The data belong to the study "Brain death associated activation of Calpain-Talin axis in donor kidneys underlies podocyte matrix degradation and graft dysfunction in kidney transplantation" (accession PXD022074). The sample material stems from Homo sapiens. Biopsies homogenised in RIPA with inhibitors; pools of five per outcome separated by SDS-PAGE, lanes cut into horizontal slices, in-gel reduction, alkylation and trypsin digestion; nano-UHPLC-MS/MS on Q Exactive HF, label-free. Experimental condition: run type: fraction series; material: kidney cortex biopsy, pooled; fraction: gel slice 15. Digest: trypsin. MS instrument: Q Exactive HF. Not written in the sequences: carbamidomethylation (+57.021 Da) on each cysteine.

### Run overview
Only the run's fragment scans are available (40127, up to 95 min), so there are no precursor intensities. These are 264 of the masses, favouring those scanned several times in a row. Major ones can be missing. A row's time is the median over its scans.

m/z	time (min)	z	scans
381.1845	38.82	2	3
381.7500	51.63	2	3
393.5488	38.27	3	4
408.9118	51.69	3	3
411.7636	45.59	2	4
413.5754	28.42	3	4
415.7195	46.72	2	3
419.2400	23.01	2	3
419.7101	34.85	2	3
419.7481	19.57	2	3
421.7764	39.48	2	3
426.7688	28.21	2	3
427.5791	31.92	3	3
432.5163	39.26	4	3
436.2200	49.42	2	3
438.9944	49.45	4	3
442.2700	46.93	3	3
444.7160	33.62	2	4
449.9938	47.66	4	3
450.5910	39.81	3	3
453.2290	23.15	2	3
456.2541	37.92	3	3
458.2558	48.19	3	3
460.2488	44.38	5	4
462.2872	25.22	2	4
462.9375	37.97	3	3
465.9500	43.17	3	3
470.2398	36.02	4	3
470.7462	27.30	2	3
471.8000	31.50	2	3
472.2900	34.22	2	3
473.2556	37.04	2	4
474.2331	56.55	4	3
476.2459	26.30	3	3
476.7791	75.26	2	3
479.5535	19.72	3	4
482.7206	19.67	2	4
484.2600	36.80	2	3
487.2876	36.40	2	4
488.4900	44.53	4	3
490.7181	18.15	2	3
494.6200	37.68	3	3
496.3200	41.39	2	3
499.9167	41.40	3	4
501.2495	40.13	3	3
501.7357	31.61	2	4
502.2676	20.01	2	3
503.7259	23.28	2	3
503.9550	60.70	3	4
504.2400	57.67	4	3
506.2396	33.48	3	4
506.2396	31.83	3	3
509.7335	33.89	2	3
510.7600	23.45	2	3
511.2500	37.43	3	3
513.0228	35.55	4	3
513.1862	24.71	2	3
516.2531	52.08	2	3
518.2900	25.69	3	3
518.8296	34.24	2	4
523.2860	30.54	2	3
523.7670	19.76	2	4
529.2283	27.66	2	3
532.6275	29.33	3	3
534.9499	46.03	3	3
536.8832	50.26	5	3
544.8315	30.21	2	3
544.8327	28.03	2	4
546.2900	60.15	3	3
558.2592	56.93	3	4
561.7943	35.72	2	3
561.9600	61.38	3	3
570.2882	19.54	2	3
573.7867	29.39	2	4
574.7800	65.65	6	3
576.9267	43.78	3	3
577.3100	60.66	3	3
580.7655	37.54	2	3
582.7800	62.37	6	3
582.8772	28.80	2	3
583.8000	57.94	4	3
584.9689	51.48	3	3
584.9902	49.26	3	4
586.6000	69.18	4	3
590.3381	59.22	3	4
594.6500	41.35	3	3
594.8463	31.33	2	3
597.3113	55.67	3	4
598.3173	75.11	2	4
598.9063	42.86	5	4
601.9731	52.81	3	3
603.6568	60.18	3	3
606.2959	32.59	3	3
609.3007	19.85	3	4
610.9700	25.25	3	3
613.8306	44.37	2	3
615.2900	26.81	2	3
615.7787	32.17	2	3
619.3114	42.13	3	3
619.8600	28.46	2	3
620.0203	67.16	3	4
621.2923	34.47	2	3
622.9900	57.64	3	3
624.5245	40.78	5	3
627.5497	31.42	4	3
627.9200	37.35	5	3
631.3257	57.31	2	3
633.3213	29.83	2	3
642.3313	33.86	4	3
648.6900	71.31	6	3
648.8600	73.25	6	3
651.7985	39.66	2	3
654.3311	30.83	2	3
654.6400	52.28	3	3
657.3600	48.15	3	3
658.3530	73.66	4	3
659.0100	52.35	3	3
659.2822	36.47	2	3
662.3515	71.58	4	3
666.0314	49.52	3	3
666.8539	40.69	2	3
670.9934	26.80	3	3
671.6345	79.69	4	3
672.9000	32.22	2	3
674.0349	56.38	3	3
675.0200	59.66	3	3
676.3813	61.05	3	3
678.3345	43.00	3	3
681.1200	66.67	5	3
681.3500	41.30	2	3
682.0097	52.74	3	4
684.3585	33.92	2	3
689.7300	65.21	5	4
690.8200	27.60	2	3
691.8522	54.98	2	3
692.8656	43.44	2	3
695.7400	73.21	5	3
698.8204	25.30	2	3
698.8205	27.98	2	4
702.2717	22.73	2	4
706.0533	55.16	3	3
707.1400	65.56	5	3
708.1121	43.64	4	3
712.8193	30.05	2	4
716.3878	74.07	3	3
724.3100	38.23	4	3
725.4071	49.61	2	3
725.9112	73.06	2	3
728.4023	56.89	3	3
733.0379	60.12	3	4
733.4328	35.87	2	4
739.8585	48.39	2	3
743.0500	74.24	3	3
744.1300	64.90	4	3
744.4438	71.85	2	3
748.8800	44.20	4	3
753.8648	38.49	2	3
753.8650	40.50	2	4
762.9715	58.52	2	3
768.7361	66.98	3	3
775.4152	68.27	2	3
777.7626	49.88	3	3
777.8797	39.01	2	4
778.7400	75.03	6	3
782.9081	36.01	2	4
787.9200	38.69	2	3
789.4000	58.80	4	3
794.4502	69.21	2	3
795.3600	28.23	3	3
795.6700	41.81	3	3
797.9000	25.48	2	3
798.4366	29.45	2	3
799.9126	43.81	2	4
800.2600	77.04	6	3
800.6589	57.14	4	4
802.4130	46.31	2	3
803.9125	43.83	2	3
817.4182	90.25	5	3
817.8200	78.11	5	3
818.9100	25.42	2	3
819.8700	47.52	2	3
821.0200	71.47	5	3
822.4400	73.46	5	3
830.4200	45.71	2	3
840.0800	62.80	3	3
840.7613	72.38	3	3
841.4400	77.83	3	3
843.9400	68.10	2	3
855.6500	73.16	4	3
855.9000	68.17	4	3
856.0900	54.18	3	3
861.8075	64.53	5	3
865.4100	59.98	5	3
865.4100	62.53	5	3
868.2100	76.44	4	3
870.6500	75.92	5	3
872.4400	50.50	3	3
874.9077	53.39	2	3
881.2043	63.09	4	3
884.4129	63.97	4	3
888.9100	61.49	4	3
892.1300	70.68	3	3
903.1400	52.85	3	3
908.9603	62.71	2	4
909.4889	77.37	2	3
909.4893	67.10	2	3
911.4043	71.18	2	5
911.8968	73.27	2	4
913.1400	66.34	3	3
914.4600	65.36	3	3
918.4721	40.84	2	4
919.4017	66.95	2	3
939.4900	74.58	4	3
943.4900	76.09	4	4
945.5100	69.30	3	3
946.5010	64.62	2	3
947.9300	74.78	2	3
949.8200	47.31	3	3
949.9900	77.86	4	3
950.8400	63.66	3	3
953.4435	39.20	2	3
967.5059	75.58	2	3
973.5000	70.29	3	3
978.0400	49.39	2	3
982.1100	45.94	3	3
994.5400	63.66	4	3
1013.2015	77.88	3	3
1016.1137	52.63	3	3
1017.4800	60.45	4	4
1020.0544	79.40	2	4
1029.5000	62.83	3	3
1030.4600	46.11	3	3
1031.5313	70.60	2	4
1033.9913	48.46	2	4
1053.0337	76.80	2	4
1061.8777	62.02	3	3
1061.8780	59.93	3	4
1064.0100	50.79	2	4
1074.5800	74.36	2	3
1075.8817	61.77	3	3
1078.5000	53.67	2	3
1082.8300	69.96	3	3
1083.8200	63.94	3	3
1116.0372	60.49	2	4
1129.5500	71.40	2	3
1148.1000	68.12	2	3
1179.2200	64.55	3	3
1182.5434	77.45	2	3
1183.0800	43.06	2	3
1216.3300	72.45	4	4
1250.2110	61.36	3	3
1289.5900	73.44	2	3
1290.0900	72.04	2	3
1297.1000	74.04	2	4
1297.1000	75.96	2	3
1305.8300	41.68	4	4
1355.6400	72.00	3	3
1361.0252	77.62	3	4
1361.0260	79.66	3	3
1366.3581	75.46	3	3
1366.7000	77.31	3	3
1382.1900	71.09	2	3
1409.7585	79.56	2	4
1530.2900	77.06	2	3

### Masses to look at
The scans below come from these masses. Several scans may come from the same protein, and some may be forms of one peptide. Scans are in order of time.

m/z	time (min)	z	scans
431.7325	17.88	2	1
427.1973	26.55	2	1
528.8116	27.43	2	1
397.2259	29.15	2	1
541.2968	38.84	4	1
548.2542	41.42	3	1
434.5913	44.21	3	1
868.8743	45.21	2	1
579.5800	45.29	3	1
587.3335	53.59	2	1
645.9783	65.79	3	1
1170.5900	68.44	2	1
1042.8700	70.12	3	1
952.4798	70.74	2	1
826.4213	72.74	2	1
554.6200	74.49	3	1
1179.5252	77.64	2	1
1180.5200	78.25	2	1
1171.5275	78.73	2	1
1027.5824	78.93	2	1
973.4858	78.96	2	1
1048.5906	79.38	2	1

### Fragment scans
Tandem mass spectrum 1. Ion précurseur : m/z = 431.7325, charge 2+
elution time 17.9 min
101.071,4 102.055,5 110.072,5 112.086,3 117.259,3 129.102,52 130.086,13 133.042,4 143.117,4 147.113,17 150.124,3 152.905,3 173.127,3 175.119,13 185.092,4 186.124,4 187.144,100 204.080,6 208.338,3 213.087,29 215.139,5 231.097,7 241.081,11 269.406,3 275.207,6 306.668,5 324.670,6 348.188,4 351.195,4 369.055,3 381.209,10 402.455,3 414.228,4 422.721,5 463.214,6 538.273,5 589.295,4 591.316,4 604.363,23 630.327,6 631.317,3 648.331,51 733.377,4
Best hit: TLGKDNSK [90%]
Identified fragments:
y1-H2O	129.102
y1-NH3	130.086
y1	147.113
GK internal	186.124
a2	187.144
b2	215.139
y6 2+	324.670
y3	348.188
y7 2+	381.209
y4	463.214
y5	591.316
y6-H2O	630.327
y6	648.331

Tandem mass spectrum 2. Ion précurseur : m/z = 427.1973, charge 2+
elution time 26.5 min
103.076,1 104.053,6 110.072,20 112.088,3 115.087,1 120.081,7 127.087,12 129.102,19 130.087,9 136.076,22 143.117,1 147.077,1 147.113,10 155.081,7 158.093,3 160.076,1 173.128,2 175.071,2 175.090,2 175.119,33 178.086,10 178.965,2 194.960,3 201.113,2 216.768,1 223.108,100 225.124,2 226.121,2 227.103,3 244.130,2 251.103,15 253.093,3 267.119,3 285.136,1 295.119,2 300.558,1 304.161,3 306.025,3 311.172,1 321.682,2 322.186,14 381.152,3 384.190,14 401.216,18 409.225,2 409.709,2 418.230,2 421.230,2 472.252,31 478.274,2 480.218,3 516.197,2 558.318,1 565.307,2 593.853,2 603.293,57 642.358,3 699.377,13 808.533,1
Best hit: SYMAPER [99%]
Identified fragments:
imm. M	104.053
imm. R-NH3	112.088
imm. Y	136.076
y1-NH3	158.093
y1	175.119
a2	223.108
PE internal	227.103
b2	251.103
y2	304.161
y3-NH3	384.190
y3	401.216
y4	472.252
y5	603.293

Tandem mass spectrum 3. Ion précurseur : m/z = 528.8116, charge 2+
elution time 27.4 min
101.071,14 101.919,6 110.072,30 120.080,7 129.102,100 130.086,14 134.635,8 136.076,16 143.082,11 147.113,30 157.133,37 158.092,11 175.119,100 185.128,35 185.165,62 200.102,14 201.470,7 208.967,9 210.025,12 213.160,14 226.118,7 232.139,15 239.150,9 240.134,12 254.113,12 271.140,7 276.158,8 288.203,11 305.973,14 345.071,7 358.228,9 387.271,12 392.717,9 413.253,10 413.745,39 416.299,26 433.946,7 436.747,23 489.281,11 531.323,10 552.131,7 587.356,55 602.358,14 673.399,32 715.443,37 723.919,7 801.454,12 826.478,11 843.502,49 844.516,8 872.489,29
Best hit: ALAQALKEGR [99%]
Identified fragments:
imm. Q	101.071
a2	157.133
y1-NH3	158.092
y1	175.119
b2	185.128
y2	232.139
AQA internal	271.140
y7-NH3 2+	392.717
b8 2+	413.253
y8 2+	436.747
y4	489.281
y5	602.358
y6	673.399
y7	801.454
y8	872.489

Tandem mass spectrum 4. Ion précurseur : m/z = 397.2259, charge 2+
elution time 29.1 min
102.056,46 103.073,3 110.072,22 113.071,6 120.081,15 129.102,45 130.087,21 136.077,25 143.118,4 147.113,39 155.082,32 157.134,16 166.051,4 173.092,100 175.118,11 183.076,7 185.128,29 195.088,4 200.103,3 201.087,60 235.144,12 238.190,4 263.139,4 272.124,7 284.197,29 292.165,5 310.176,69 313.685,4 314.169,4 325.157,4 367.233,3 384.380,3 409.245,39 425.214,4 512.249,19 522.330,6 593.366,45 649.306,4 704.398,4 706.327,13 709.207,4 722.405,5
Best hit: AEAIVYK [99%]
Identified fragments:
imm. E	102.056
y1-H2O	129.102
y1-NH3	130.087
imm. Y	136.077
y1	147.113
AI-CO internal	157.134
a2	173.092
b2-H2O	183.076
AI internal	185.128
b2	201.087
VY-CO internal	235.144
VY internal	263.139
b3	272.124
AIV internal	284.197
y2-H2O	292.165
y2	310.176
EAI internal	314.169
y3	409.245
y4	522.330
y5	593.366
y6-H2O	704.398
y6	722.405

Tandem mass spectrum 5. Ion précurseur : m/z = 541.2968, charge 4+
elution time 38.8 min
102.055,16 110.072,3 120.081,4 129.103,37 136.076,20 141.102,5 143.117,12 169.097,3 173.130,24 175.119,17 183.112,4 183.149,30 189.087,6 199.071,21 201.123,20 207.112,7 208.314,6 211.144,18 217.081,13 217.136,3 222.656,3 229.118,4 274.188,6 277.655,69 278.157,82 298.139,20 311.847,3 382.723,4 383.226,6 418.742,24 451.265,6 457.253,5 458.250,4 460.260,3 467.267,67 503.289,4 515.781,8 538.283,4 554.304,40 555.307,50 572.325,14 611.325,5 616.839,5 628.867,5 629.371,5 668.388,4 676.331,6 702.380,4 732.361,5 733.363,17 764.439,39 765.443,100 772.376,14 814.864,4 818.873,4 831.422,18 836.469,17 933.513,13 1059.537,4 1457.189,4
Best hit: KPFSIEEVEVAPPKAHEVR [99%]
Identified fragments:
imm. E	102.055
imm. H	110.072
imm. F	120.081
y1	175.119
y2	274.188
y8 3+	311.847
y7 2+	418.742
b4	460.260
y8 2+	467.267
y5	611.325
y11 2+	616.839
b6	702.380
b7	831.422
y7	836.469
y8	933.513
b9	1059.537

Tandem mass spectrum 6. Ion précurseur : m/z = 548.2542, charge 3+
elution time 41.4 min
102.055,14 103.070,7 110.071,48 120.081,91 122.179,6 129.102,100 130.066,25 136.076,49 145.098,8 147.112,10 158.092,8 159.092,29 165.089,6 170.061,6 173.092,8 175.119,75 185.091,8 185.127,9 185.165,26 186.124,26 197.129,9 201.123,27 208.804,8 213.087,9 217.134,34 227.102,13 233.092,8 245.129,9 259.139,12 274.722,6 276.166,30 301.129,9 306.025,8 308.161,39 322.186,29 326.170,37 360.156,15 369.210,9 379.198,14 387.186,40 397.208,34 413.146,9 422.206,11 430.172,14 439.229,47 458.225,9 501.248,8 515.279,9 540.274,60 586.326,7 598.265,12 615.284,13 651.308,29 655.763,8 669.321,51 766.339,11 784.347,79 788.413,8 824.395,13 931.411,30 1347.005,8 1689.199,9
Best hit: GKWNEPFDETYTR [98%]
Identified fragments:
imm. E	102.055
imm. F	120.081
imm. Y	136.076
y1-NH3	158.092
imm. W	159.092
y1	175.119
b2	186.124
PF-CO internal	217.134
EP internal	227.102
PF internal	245.129
y2-NH3	259.139
y2	276.166
WN internal	301.129
PFD internal	360.156
y3-NH3	422.206
WNE internal	430.172
y3	439.229
y4	540.274
b5-NH3	598.265
b5	615.284
y5-H2O	651.308
y5	669.321
y6-H2O	766.339
y6	784.347
y7	931.411

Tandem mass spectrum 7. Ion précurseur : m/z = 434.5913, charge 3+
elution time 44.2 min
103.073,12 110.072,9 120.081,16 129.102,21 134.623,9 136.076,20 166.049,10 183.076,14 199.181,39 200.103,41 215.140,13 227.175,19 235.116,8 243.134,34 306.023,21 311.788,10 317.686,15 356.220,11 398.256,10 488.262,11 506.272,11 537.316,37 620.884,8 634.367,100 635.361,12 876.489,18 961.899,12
Best hit: AQLLELPYARK [90%]
Identified fragments:
y1-H2O	129.102
imm. Y	136.076
b2-NH3	183.076
LL-CO internal	199.181
b2	200.103
LE-CO internal	215.140
LL internal	227.175
LE internal	243.134
y5 2+	317.686
LLE internal	356.220
PYAR internal	488.262
y4	537.316
y5	634.367
y7	876.489

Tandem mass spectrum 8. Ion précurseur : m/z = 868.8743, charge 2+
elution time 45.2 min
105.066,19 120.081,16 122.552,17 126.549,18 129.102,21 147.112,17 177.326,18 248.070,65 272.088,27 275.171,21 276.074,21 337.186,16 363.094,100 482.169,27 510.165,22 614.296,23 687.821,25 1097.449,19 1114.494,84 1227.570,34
Best hit: SCDFLSSFRDSCQK [90%]
Identified fragments:
imm. F	120.081
y1-H2O	129.102
y1	147.112
b2	248.070
y2	275.171
b3	363.094
a4	482.169
b4	510.165
y10 2+	614.296
y11 2+	687.821
y9-NH3	1097.449
y9	1114.494
y10	1227.570

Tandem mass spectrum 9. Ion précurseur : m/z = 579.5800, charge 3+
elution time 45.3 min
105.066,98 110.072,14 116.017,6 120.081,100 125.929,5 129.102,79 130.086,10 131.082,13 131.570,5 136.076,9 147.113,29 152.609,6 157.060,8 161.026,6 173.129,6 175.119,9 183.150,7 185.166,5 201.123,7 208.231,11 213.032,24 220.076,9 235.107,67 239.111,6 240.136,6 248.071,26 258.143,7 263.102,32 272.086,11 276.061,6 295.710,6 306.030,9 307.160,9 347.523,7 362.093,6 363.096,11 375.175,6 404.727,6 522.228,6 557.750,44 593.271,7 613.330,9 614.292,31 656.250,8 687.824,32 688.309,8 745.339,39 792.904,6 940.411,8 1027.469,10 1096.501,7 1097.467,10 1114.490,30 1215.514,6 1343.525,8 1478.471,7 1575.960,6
Same neutral mass as scan 8, in a different charge state and at about the same time. Shared peaks include scan 8's b2, b3, y1, y9, y10 2+ and y11 2+.
Best hit: SCDFLSSFRDSCQK [90%]
Identified fragments:
imm. F	120.081
y1-H2O	129.102
y1-NH3	130.086
y1	147.113
LS-CO internal	173.129
LS internal	201.123
a2	220.076
SF internal	235.107
b2	248.071
y2-NH3	258.143
DF internal	263.102
b3	363.096
y4	522.228
y9 2+	557.750
y10 2+	614.292
y11 2+	687.824
y12 2+	745.339
y8	1027.469
y9-NH3	1097.467
y9	1114.490
b10	1215.514

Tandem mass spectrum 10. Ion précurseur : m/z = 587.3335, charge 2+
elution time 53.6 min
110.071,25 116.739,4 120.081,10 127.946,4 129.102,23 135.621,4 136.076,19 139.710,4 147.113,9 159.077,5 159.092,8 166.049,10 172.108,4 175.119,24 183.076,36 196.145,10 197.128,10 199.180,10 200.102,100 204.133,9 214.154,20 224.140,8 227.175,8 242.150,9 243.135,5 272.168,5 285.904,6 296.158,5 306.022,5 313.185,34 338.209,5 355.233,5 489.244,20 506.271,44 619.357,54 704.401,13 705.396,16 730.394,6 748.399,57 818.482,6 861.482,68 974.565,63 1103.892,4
Compared with scan 7, this peptide measures about 128.10 Da lighter. Shared peaks include that scan's b2. Shifted by that mass: scan 7's y5 to 506.271 (y4 here), y7 to 748.399 (y6 here).
Best hit: AQLLELPYAR [99%]
Identified fragments:
imm. Y	136.076
a2	172.108
y1	175.119
b2-NH3	183.076
LL-CO internal	199.180
b2	200.102
QL-CO internal	214.154
LL internal	227.175
QL internal	242.150
LE internal	243.135
b3-NH3	296.158
b3	313.185
QLL internal	355.233
y4-NH3	489.244
y4	506.271
y5	619.357
y6-H2O	730.394
y6	748.399
y7	861.482
y8	974.565

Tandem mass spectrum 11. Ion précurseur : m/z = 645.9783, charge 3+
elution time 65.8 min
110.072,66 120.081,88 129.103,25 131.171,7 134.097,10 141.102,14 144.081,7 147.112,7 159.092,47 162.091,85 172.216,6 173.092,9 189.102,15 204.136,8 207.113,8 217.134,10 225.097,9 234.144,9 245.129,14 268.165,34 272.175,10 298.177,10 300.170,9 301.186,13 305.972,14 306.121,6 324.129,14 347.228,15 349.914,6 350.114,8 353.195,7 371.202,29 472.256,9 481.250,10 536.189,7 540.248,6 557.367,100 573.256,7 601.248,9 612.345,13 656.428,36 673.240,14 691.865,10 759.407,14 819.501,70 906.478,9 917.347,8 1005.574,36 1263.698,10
Best hit: [+42.0106]-FCADHPFLFFIQHSK [85%]
Identified fragments:
imm. H	110.072
imm. F	120.081
y1-H2O	129.103
y1	147.112
a1	162.091
PF-CO internal	217.134
HS internal	225.097
y2	234.144
PF internal	245.129
ADH internal	324.129
b2	350.114
y3-H2O	353.195
y3	371.202
y4-H2O	481.250
y5	612.345
b5	673.240
y11-H2O 2+	691.865
y6	759.407
y7	906.478
b7	917.347
y10	1263.698

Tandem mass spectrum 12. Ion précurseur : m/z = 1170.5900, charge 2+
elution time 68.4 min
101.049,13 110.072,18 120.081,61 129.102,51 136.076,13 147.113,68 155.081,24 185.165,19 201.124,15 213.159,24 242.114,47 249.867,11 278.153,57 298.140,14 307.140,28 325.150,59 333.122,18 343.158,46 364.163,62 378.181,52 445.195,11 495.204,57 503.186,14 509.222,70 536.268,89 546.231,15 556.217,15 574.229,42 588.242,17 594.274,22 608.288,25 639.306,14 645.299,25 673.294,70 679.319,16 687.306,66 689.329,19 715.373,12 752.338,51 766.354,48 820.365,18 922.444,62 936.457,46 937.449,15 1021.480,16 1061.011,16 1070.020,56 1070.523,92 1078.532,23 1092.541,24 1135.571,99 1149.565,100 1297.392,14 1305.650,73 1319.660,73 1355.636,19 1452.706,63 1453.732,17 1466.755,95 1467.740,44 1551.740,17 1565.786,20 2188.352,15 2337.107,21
Best hit: VTPGSTCAVFGLGGVGLSAIMGCK isolated at M+1 [99%]
Identified fragments:
imm. F	120.081
y1-H2O	129.102
y1	147.113
b2	201.124
PGS internal	242.114
y2	307.140
TCA internal	333.122
TPGS internal	343.158
y3	364.163
y4	495.204
PGSTC internal	503.186
PGSTCA internal	574.229
y5	608.288
y6	679.319
y7	766.354
y9	936.457
y21 2+	1021.480
y22-H2O 2+	1061.011
y22 2+	1070.020
y22 2+ M+1	1070.523
y11	1092.541
y12	1149.565
y14	1319.660
y15	1466.755
y16	1565.786

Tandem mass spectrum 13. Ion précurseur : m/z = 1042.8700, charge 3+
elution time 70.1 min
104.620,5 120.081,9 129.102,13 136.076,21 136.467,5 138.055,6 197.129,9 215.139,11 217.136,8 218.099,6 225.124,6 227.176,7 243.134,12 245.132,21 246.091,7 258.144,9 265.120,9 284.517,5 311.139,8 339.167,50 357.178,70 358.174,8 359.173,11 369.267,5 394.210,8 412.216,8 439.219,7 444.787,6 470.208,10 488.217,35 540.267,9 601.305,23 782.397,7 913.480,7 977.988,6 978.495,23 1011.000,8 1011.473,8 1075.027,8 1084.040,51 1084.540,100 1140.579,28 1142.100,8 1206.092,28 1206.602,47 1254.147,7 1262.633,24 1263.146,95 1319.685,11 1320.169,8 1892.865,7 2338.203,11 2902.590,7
Best hit: ELNMIIMLPDETTDLRTVEKELTYEK isolated at M+2 [90%]
Identified fragments:
y1-H2O	129.102
imm. Y	136.076
a2	215.139
MI-CO internal	217.136
b2-H2O	225.124
II internal	227.176
b2	243.134
MI internal	245.132
NM internal	246.091
y2-H2O	258.144
TY internal	265.120
b3-H2O	339.167
b3	357.178
LNM internal	359.173
y3	439.219
b4-H2O	470.208
b4	488.217
y4	540.267
b5	601.305
y6	782.397
y15 2+	913.480
y16 2+	977.988
y16 2+ M+1	978.495
y18-H2O 2+	1075.027
y18 2+	1084.040
y18 2+ M+1	1084.540
y19 2+	1140.579
y20 2+	1206.092
y20 2+ M+1	1206.602
y21-NH3 2+	1254.147
y21 2+	1262.633
y21 2+ M+1	1263.146

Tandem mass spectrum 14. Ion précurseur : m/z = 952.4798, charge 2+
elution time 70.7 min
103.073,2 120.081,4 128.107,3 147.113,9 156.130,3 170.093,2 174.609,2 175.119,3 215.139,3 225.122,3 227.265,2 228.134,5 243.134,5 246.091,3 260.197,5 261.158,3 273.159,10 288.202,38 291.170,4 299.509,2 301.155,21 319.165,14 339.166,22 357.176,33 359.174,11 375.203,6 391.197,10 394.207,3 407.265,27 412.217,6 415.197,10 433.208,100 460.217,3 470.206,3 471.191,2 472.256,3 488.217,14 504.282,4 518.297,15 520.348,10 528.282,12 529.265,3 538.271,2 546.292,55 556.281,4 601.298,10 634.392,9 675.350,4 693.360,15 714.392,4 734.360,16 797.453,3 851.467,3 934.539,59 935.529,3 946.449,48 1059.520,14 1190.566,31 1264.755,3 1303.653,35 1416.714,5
Best hit: ELNMIIMLPDETTDLR [99%]
Identified fragments:
y1	175.119
a2	215.139
b2-H2O	225.122
b2	243.134
y2	288.202
b3-H2O	339.166
b3	357.176
LNM internal	359.174
b4-H2O	470.206
b4-NH3	471.191
LNMI internal	472.256
b4	488.217
y4	504.282
b5	601.298
b6	714.392
y6	734.360
y8	946.449
y9	1059.520
y10	1190.566
y11	1303.653
y12	1416.714

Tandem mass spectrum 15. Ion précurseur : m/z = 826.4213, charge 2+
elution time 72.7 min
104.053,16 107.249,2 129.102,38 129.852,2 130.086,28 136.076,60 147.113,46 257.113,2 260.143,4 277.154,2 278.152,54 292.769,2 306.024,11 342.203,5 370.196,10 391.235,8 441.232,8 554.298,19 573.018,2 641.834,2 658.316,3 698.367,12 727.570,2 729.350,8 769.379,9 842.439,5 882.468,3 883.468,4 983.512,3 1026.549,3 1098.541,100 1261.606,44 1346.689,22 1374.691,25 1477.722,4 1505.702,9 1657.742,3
Best hit: CFVSYVRSVYLMK [90%]
Identified fragments:
imm. M	104.053
y1-H2O	129.102
y1-NH3	130.086
imm. Y	136.076
y1	147.113
y2-H2O	260.143
YL internal	277.154
y2	278.152
y3	391.235
y4	554.298
b9	1098.541
b10	1261.606
a11	1346.689
b11	1374.691
a12	1477.722
b12	1505.702

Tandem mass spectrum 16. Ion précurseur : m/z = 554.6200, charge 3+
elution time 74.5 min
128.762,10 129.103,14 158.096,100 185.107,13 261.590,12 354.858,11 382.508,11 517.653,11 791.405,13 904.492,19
Best hit: unassigned

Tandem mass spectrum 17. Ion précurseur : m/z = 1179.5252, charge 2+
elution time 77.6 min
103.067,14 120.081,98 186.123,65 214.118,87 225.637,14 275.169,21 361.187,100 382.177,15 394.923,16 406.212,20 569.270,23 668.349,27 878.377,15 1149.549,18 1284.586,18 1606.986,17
Best hit: NVFFSPMSM[+15.9949]SCALAMVYMGAK [35%]; alternatively NVFFSPM[+15.9949]SMSCALAMVYMGAK [30%]; alternatively NVFFSPMSMSCALAM[+15.9949]VYMGAK [25%]
Identified fragments (first sequence):
imm. F	120.081
a2	186.123
b2	214.118
y3	275.169
b3	361.187
FFS internal	382.177
y4	406.212
y5	569.270
y6	668.349
y12-NH3	1284.586

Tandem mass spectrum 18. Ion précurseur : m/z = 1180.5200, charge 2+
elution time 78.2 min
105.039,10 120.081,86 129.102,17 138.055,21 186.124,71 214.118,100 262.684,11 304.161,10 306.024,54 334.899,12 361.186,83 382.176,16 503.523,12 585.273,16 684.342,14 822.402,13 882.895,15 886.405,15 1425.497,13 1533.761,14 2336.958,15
Best hit: NVFFSPMSMSCALAMVYM[+15.9949]GAK isolated at M+2 [90%]
Identified fragments:
imm. F	120.081
y1-H2O	129.102
a2	186.124
b2	214.118
b3	361.186
FFS internal	382.176
y5	585.273
y6	684.342
y8	886.405

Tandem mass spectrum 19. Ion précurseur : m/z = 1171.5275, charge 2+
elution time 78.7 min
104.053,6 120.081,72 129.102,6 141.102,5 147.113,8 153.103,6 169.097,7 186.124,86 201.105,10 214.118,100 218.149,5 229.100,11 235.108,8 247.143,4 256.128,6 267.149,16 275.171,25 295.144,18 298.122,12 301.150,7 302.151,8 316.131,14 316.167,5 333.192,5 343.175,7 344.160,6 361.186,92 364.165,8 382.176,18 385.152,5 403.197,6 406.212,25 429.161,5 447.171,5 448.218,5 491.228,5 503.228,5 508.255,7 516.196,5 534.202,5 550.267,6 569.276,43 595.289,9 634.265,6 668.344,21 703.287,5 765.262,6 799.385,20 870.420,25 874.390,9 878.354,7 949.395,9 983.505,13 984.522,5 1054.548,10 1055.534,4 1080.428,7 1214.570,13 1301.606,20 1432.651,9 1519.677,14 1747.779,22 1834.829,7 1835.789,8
Best hit: NVFFSPMSMSCALAMVYMGAK [99%]
Identified fragments:
imm. M	104.053
imm. F	120.081
y1-H2O	129.102
y1	147.113
a2	186.124
PM-CO internal	201.105
b2	214.118
y2	218.149
PM internal	229.100
FS internal	235.108
VF internal	247.143
FF-CO internal	267.149
y3	275.171
FF internal	295.144
SPM-H2O internal	298.122
AMV internal	302.151
SPM internal	316.131
LAM internal	316.167
a3	333.192
b3-H2O	343.175
b3-NH3	344.160
b3	361.186
FFS-H2O internal	364.165
FFS internal	382.176
y4	406.212
PMSM internal	447.171
b4-NH3	491.228
b4	508.255
PMSMS internal	534.202
y5	569.276
b5	595.289
y6	668.344
y7	799.385
y8	870.420
y16 2+	874.390
y9	983.505
y10	1054.548
y11	1214.570
y12	1301.606
y13	1432.651
y14	1519.677
y16	1747.779

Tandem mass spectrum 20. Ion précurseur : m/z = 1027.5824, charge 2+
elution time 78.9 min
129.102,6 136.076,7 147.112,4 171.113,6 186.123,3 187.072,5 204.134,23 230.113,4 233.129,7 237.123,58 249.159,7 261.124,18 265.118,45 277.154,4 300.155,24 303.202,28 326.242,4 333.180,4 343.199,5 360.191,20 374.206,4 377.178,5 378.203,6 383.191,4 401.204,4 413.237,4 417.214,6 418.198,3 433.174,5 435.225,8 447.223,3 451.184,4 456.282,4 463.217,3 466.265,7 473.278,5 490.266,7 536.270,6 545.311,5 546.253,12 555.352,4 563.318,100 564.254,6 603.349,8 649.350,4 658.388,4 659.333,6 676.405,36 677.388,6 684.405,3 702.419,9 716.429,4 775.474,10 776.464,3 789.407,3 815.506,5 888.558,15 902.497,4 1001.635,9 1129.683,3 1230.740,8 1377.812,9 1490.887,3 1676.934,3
Best hit: TYIGEIFTQILVLPYVGK [99%]
Identified fragments:
y1-H2O	129.102
imm. Y	136.076
y1	147.112
IG internal	171.113
y2-H2O	186.123
GE internal	187.072
y2	204.134
TQ internal	230.113
PY-CO internal	233.129
a2	237.123
YI-CO internal	249.159
PY internal	261.124
b2	265.118
YI internal	277.154
IGE internal	300.155
y3	303.202
ILV internal	326.242
TQI internal	343.199
b3-H2O	360.191
LPY internal	374.206
FTQ internal	377.178
b3	378.203
IGEI internal	413.237
b4-H2O	417.214
b4	435.225
GEIF internal	447.223
TQIL internal	456.282
YIGE internal	463.217
y4	466.265
VLPY internal	473.278
IFTQ internal	490.266
b5-H2O	546.253
y5	563.318
b6-H2O	659.333
y6	676.405
y7	775.474
y8	888.558
y9	1001.635
y10	1129.683
y11	1230.740
y12	1377.812
y13	1490.887
y15	1676.934

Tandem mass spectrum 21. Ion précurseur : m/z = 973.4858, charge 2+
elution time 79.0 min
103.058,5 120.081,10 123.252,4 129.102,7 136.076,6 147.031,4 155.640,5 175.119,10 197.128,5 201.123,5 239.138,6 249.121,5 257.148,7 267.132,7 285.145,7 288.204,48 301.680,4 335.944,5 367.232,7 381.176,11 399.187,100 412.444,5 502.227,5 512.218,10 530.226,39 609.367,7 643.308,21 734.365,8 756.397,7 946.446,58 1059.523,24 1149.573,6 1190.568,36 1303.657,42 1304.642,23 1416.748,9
Compared with scan 14, this peptide measures about 42.01 Da heavier. Shared peaks include scan 14's y1, y2, y6, y8, y9, y10 and y11. Moved by the same mass: that scan's b2 to 285.145, b3 to 399.187, b4 to 530.226, b5 to 643.308, b6 to 756.397.
Best hit: [+42.0106]-ELNMIIMLPDETTDLR [90%]
Identified fragments:
y1	175.119
a2	257.148
b2-H2O	267.132
b2	285.145
y2	288.204
b3-H2O	381.176
b3	399.187
b4-H2O	512.218
b4	530.226
b5	643.308
y6	734.365
b6	756.397
y8	946.446
y9	1059.523
y10	1190.568
y11	1303.657
y12	1416.748

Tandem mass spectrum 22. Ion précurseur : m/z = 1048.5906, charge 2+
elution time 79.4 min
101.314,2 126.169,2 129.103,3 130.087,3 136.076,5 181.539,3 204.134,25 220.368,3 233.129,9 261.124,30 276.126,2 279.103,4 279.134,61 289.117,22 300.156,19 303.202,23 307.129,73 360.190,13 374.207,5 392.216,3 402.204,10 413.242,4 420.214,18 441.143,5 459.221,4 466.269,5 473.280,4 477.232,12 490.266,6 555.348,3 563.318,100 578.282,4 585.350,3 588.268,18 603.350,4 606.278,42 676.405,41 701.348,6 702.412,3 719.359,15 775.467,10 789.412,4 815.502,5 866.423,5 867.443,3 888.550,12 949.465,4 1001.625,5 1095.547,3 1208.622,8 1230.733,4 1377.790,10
Compared with scan 20, this peptide measures about 42.02 Da heavier. Recurring here: that scan's y4, y5, y6, y7, y8, y9, y11 and y12. Moved by the same mass: that scan's b2 to 307.129, b3 to 420.214, b4 to 477.232.
Best hit: [+42.0106]-TYIGEIFTQILVLPYVGK [90%]
Identified fragments:
y1-H2O	129.103
y1-NH3	130.087
imm. Y	136.076
y2	204.134
PY-CO internal	233.129
PY internal	261.124
a2	279.134
b2-H2O	289.117
IGE internal	300.156
y3	303.202
b2	307.129
PYV internal	360.190
LPY internal	374.207
a3	392.216
b3-H2O	402.204
IGEI internal	413.242
b3	420.214
b4-H2O	459.221
y4	466.269
b4	477.232
IFTQ internal	490.266
y5	563.318
a5	578.282
b5-H2O	588.268
b5	606.278
y6	676.405
b6-H2O	701.348
b6	719.359
y7	775.467
b7	866.423
y8	888.550
b8-H2O	949.465
y9	1001.625
b9	1095.547
b10	1208.622
y11	1230.733
y12	1377.790

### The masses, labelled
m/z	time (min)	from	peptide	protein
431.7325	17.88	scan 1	TLGKDNSK	SERPINB6
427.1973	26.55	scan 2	SYMAPER	MAP2K2
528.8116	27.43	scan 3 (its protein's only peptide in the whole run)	ALAQALKEGR	CTBP1 (or a close relative) (rests on one peptide)
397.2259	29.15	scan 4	AEAIVYK	MRPS9
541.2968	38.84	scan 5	KPFSIEEVEVAPPKAHEVR	ADH1A (or a close relative)
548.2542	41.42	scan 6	GKWNEPFDETYTR	SERPINB9
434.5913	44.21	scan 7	AQLLELPYARK	SERPINB9
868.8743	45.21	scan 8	SCDFLSSFRDSCQK	SERPINB6
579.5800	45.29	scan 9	SCDFLSSFRDSCQK	SERPINB6
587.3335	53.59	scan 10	AQLLELPYAR	SERPINB9
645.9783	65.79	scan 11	[+42.0106]-FCADHPFLFFIQHSK	SERPINB6
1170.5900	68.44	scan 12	VTPGSTCAVFGLGGVGLSAIMGCK isolated at M+1	ADH1A
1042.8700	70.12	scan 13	ELNMIIMLPDETTDLRTVEKELTYEK isolated at M+2	SERPINB6
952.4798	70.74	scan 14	ELNMIIMLPDETTDLR	SERPINB6
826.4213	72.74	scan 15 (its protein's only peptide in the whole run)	CFVSYVRSVYLMK	DDX10 (rests on one peptide)
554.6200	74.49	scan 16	no label	-
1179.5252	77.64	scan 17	NVFFSPMSM[+15.9949]SCALAMVYMGAK (site uncertain)	SERPINB6
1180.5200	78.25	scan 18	NVFFSPMSMSCALAMVYM[+15.9949]GAK isolated at M+2	SERPINB6
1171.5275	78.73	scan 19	NVFFSPMSMSCALAMVYMGAK	SERPINB6
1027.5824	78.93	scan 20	TYIGEIFTQILVLPYVGK	SERPINB6
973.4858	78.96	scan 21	[+42.0106]-ELNMIIMLPDETTDLR	SERPINB6
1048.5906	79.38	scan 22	[+42.0106]-TYIGEIFTQILVLPYVGK	SERPINB6

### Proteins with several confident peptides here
- Scans 1, 8, 9, 11, 13, 14, 17, 18, 19, 20, 21 and 22: 7 peptides of Serpin B6 (SERPINB6, P35237). These scans cover residues 18-46, 99-112, 209-252 and 349-363 of its 376 residues.
- Scans 5 and 12: 2 peptides of Alcohol dehydrogenase 1A (ADH1A, P07327). These scans cover residues 20-38 and 190-213 of its 375 residues. 1 of the peptides could also come from a close relative.
- Scans 6, 7 and 10: 3 peptides of Serpin B9 (SERPINB9, P50453). These scans cover residues 169-181 and 214-224 of its 376 residues.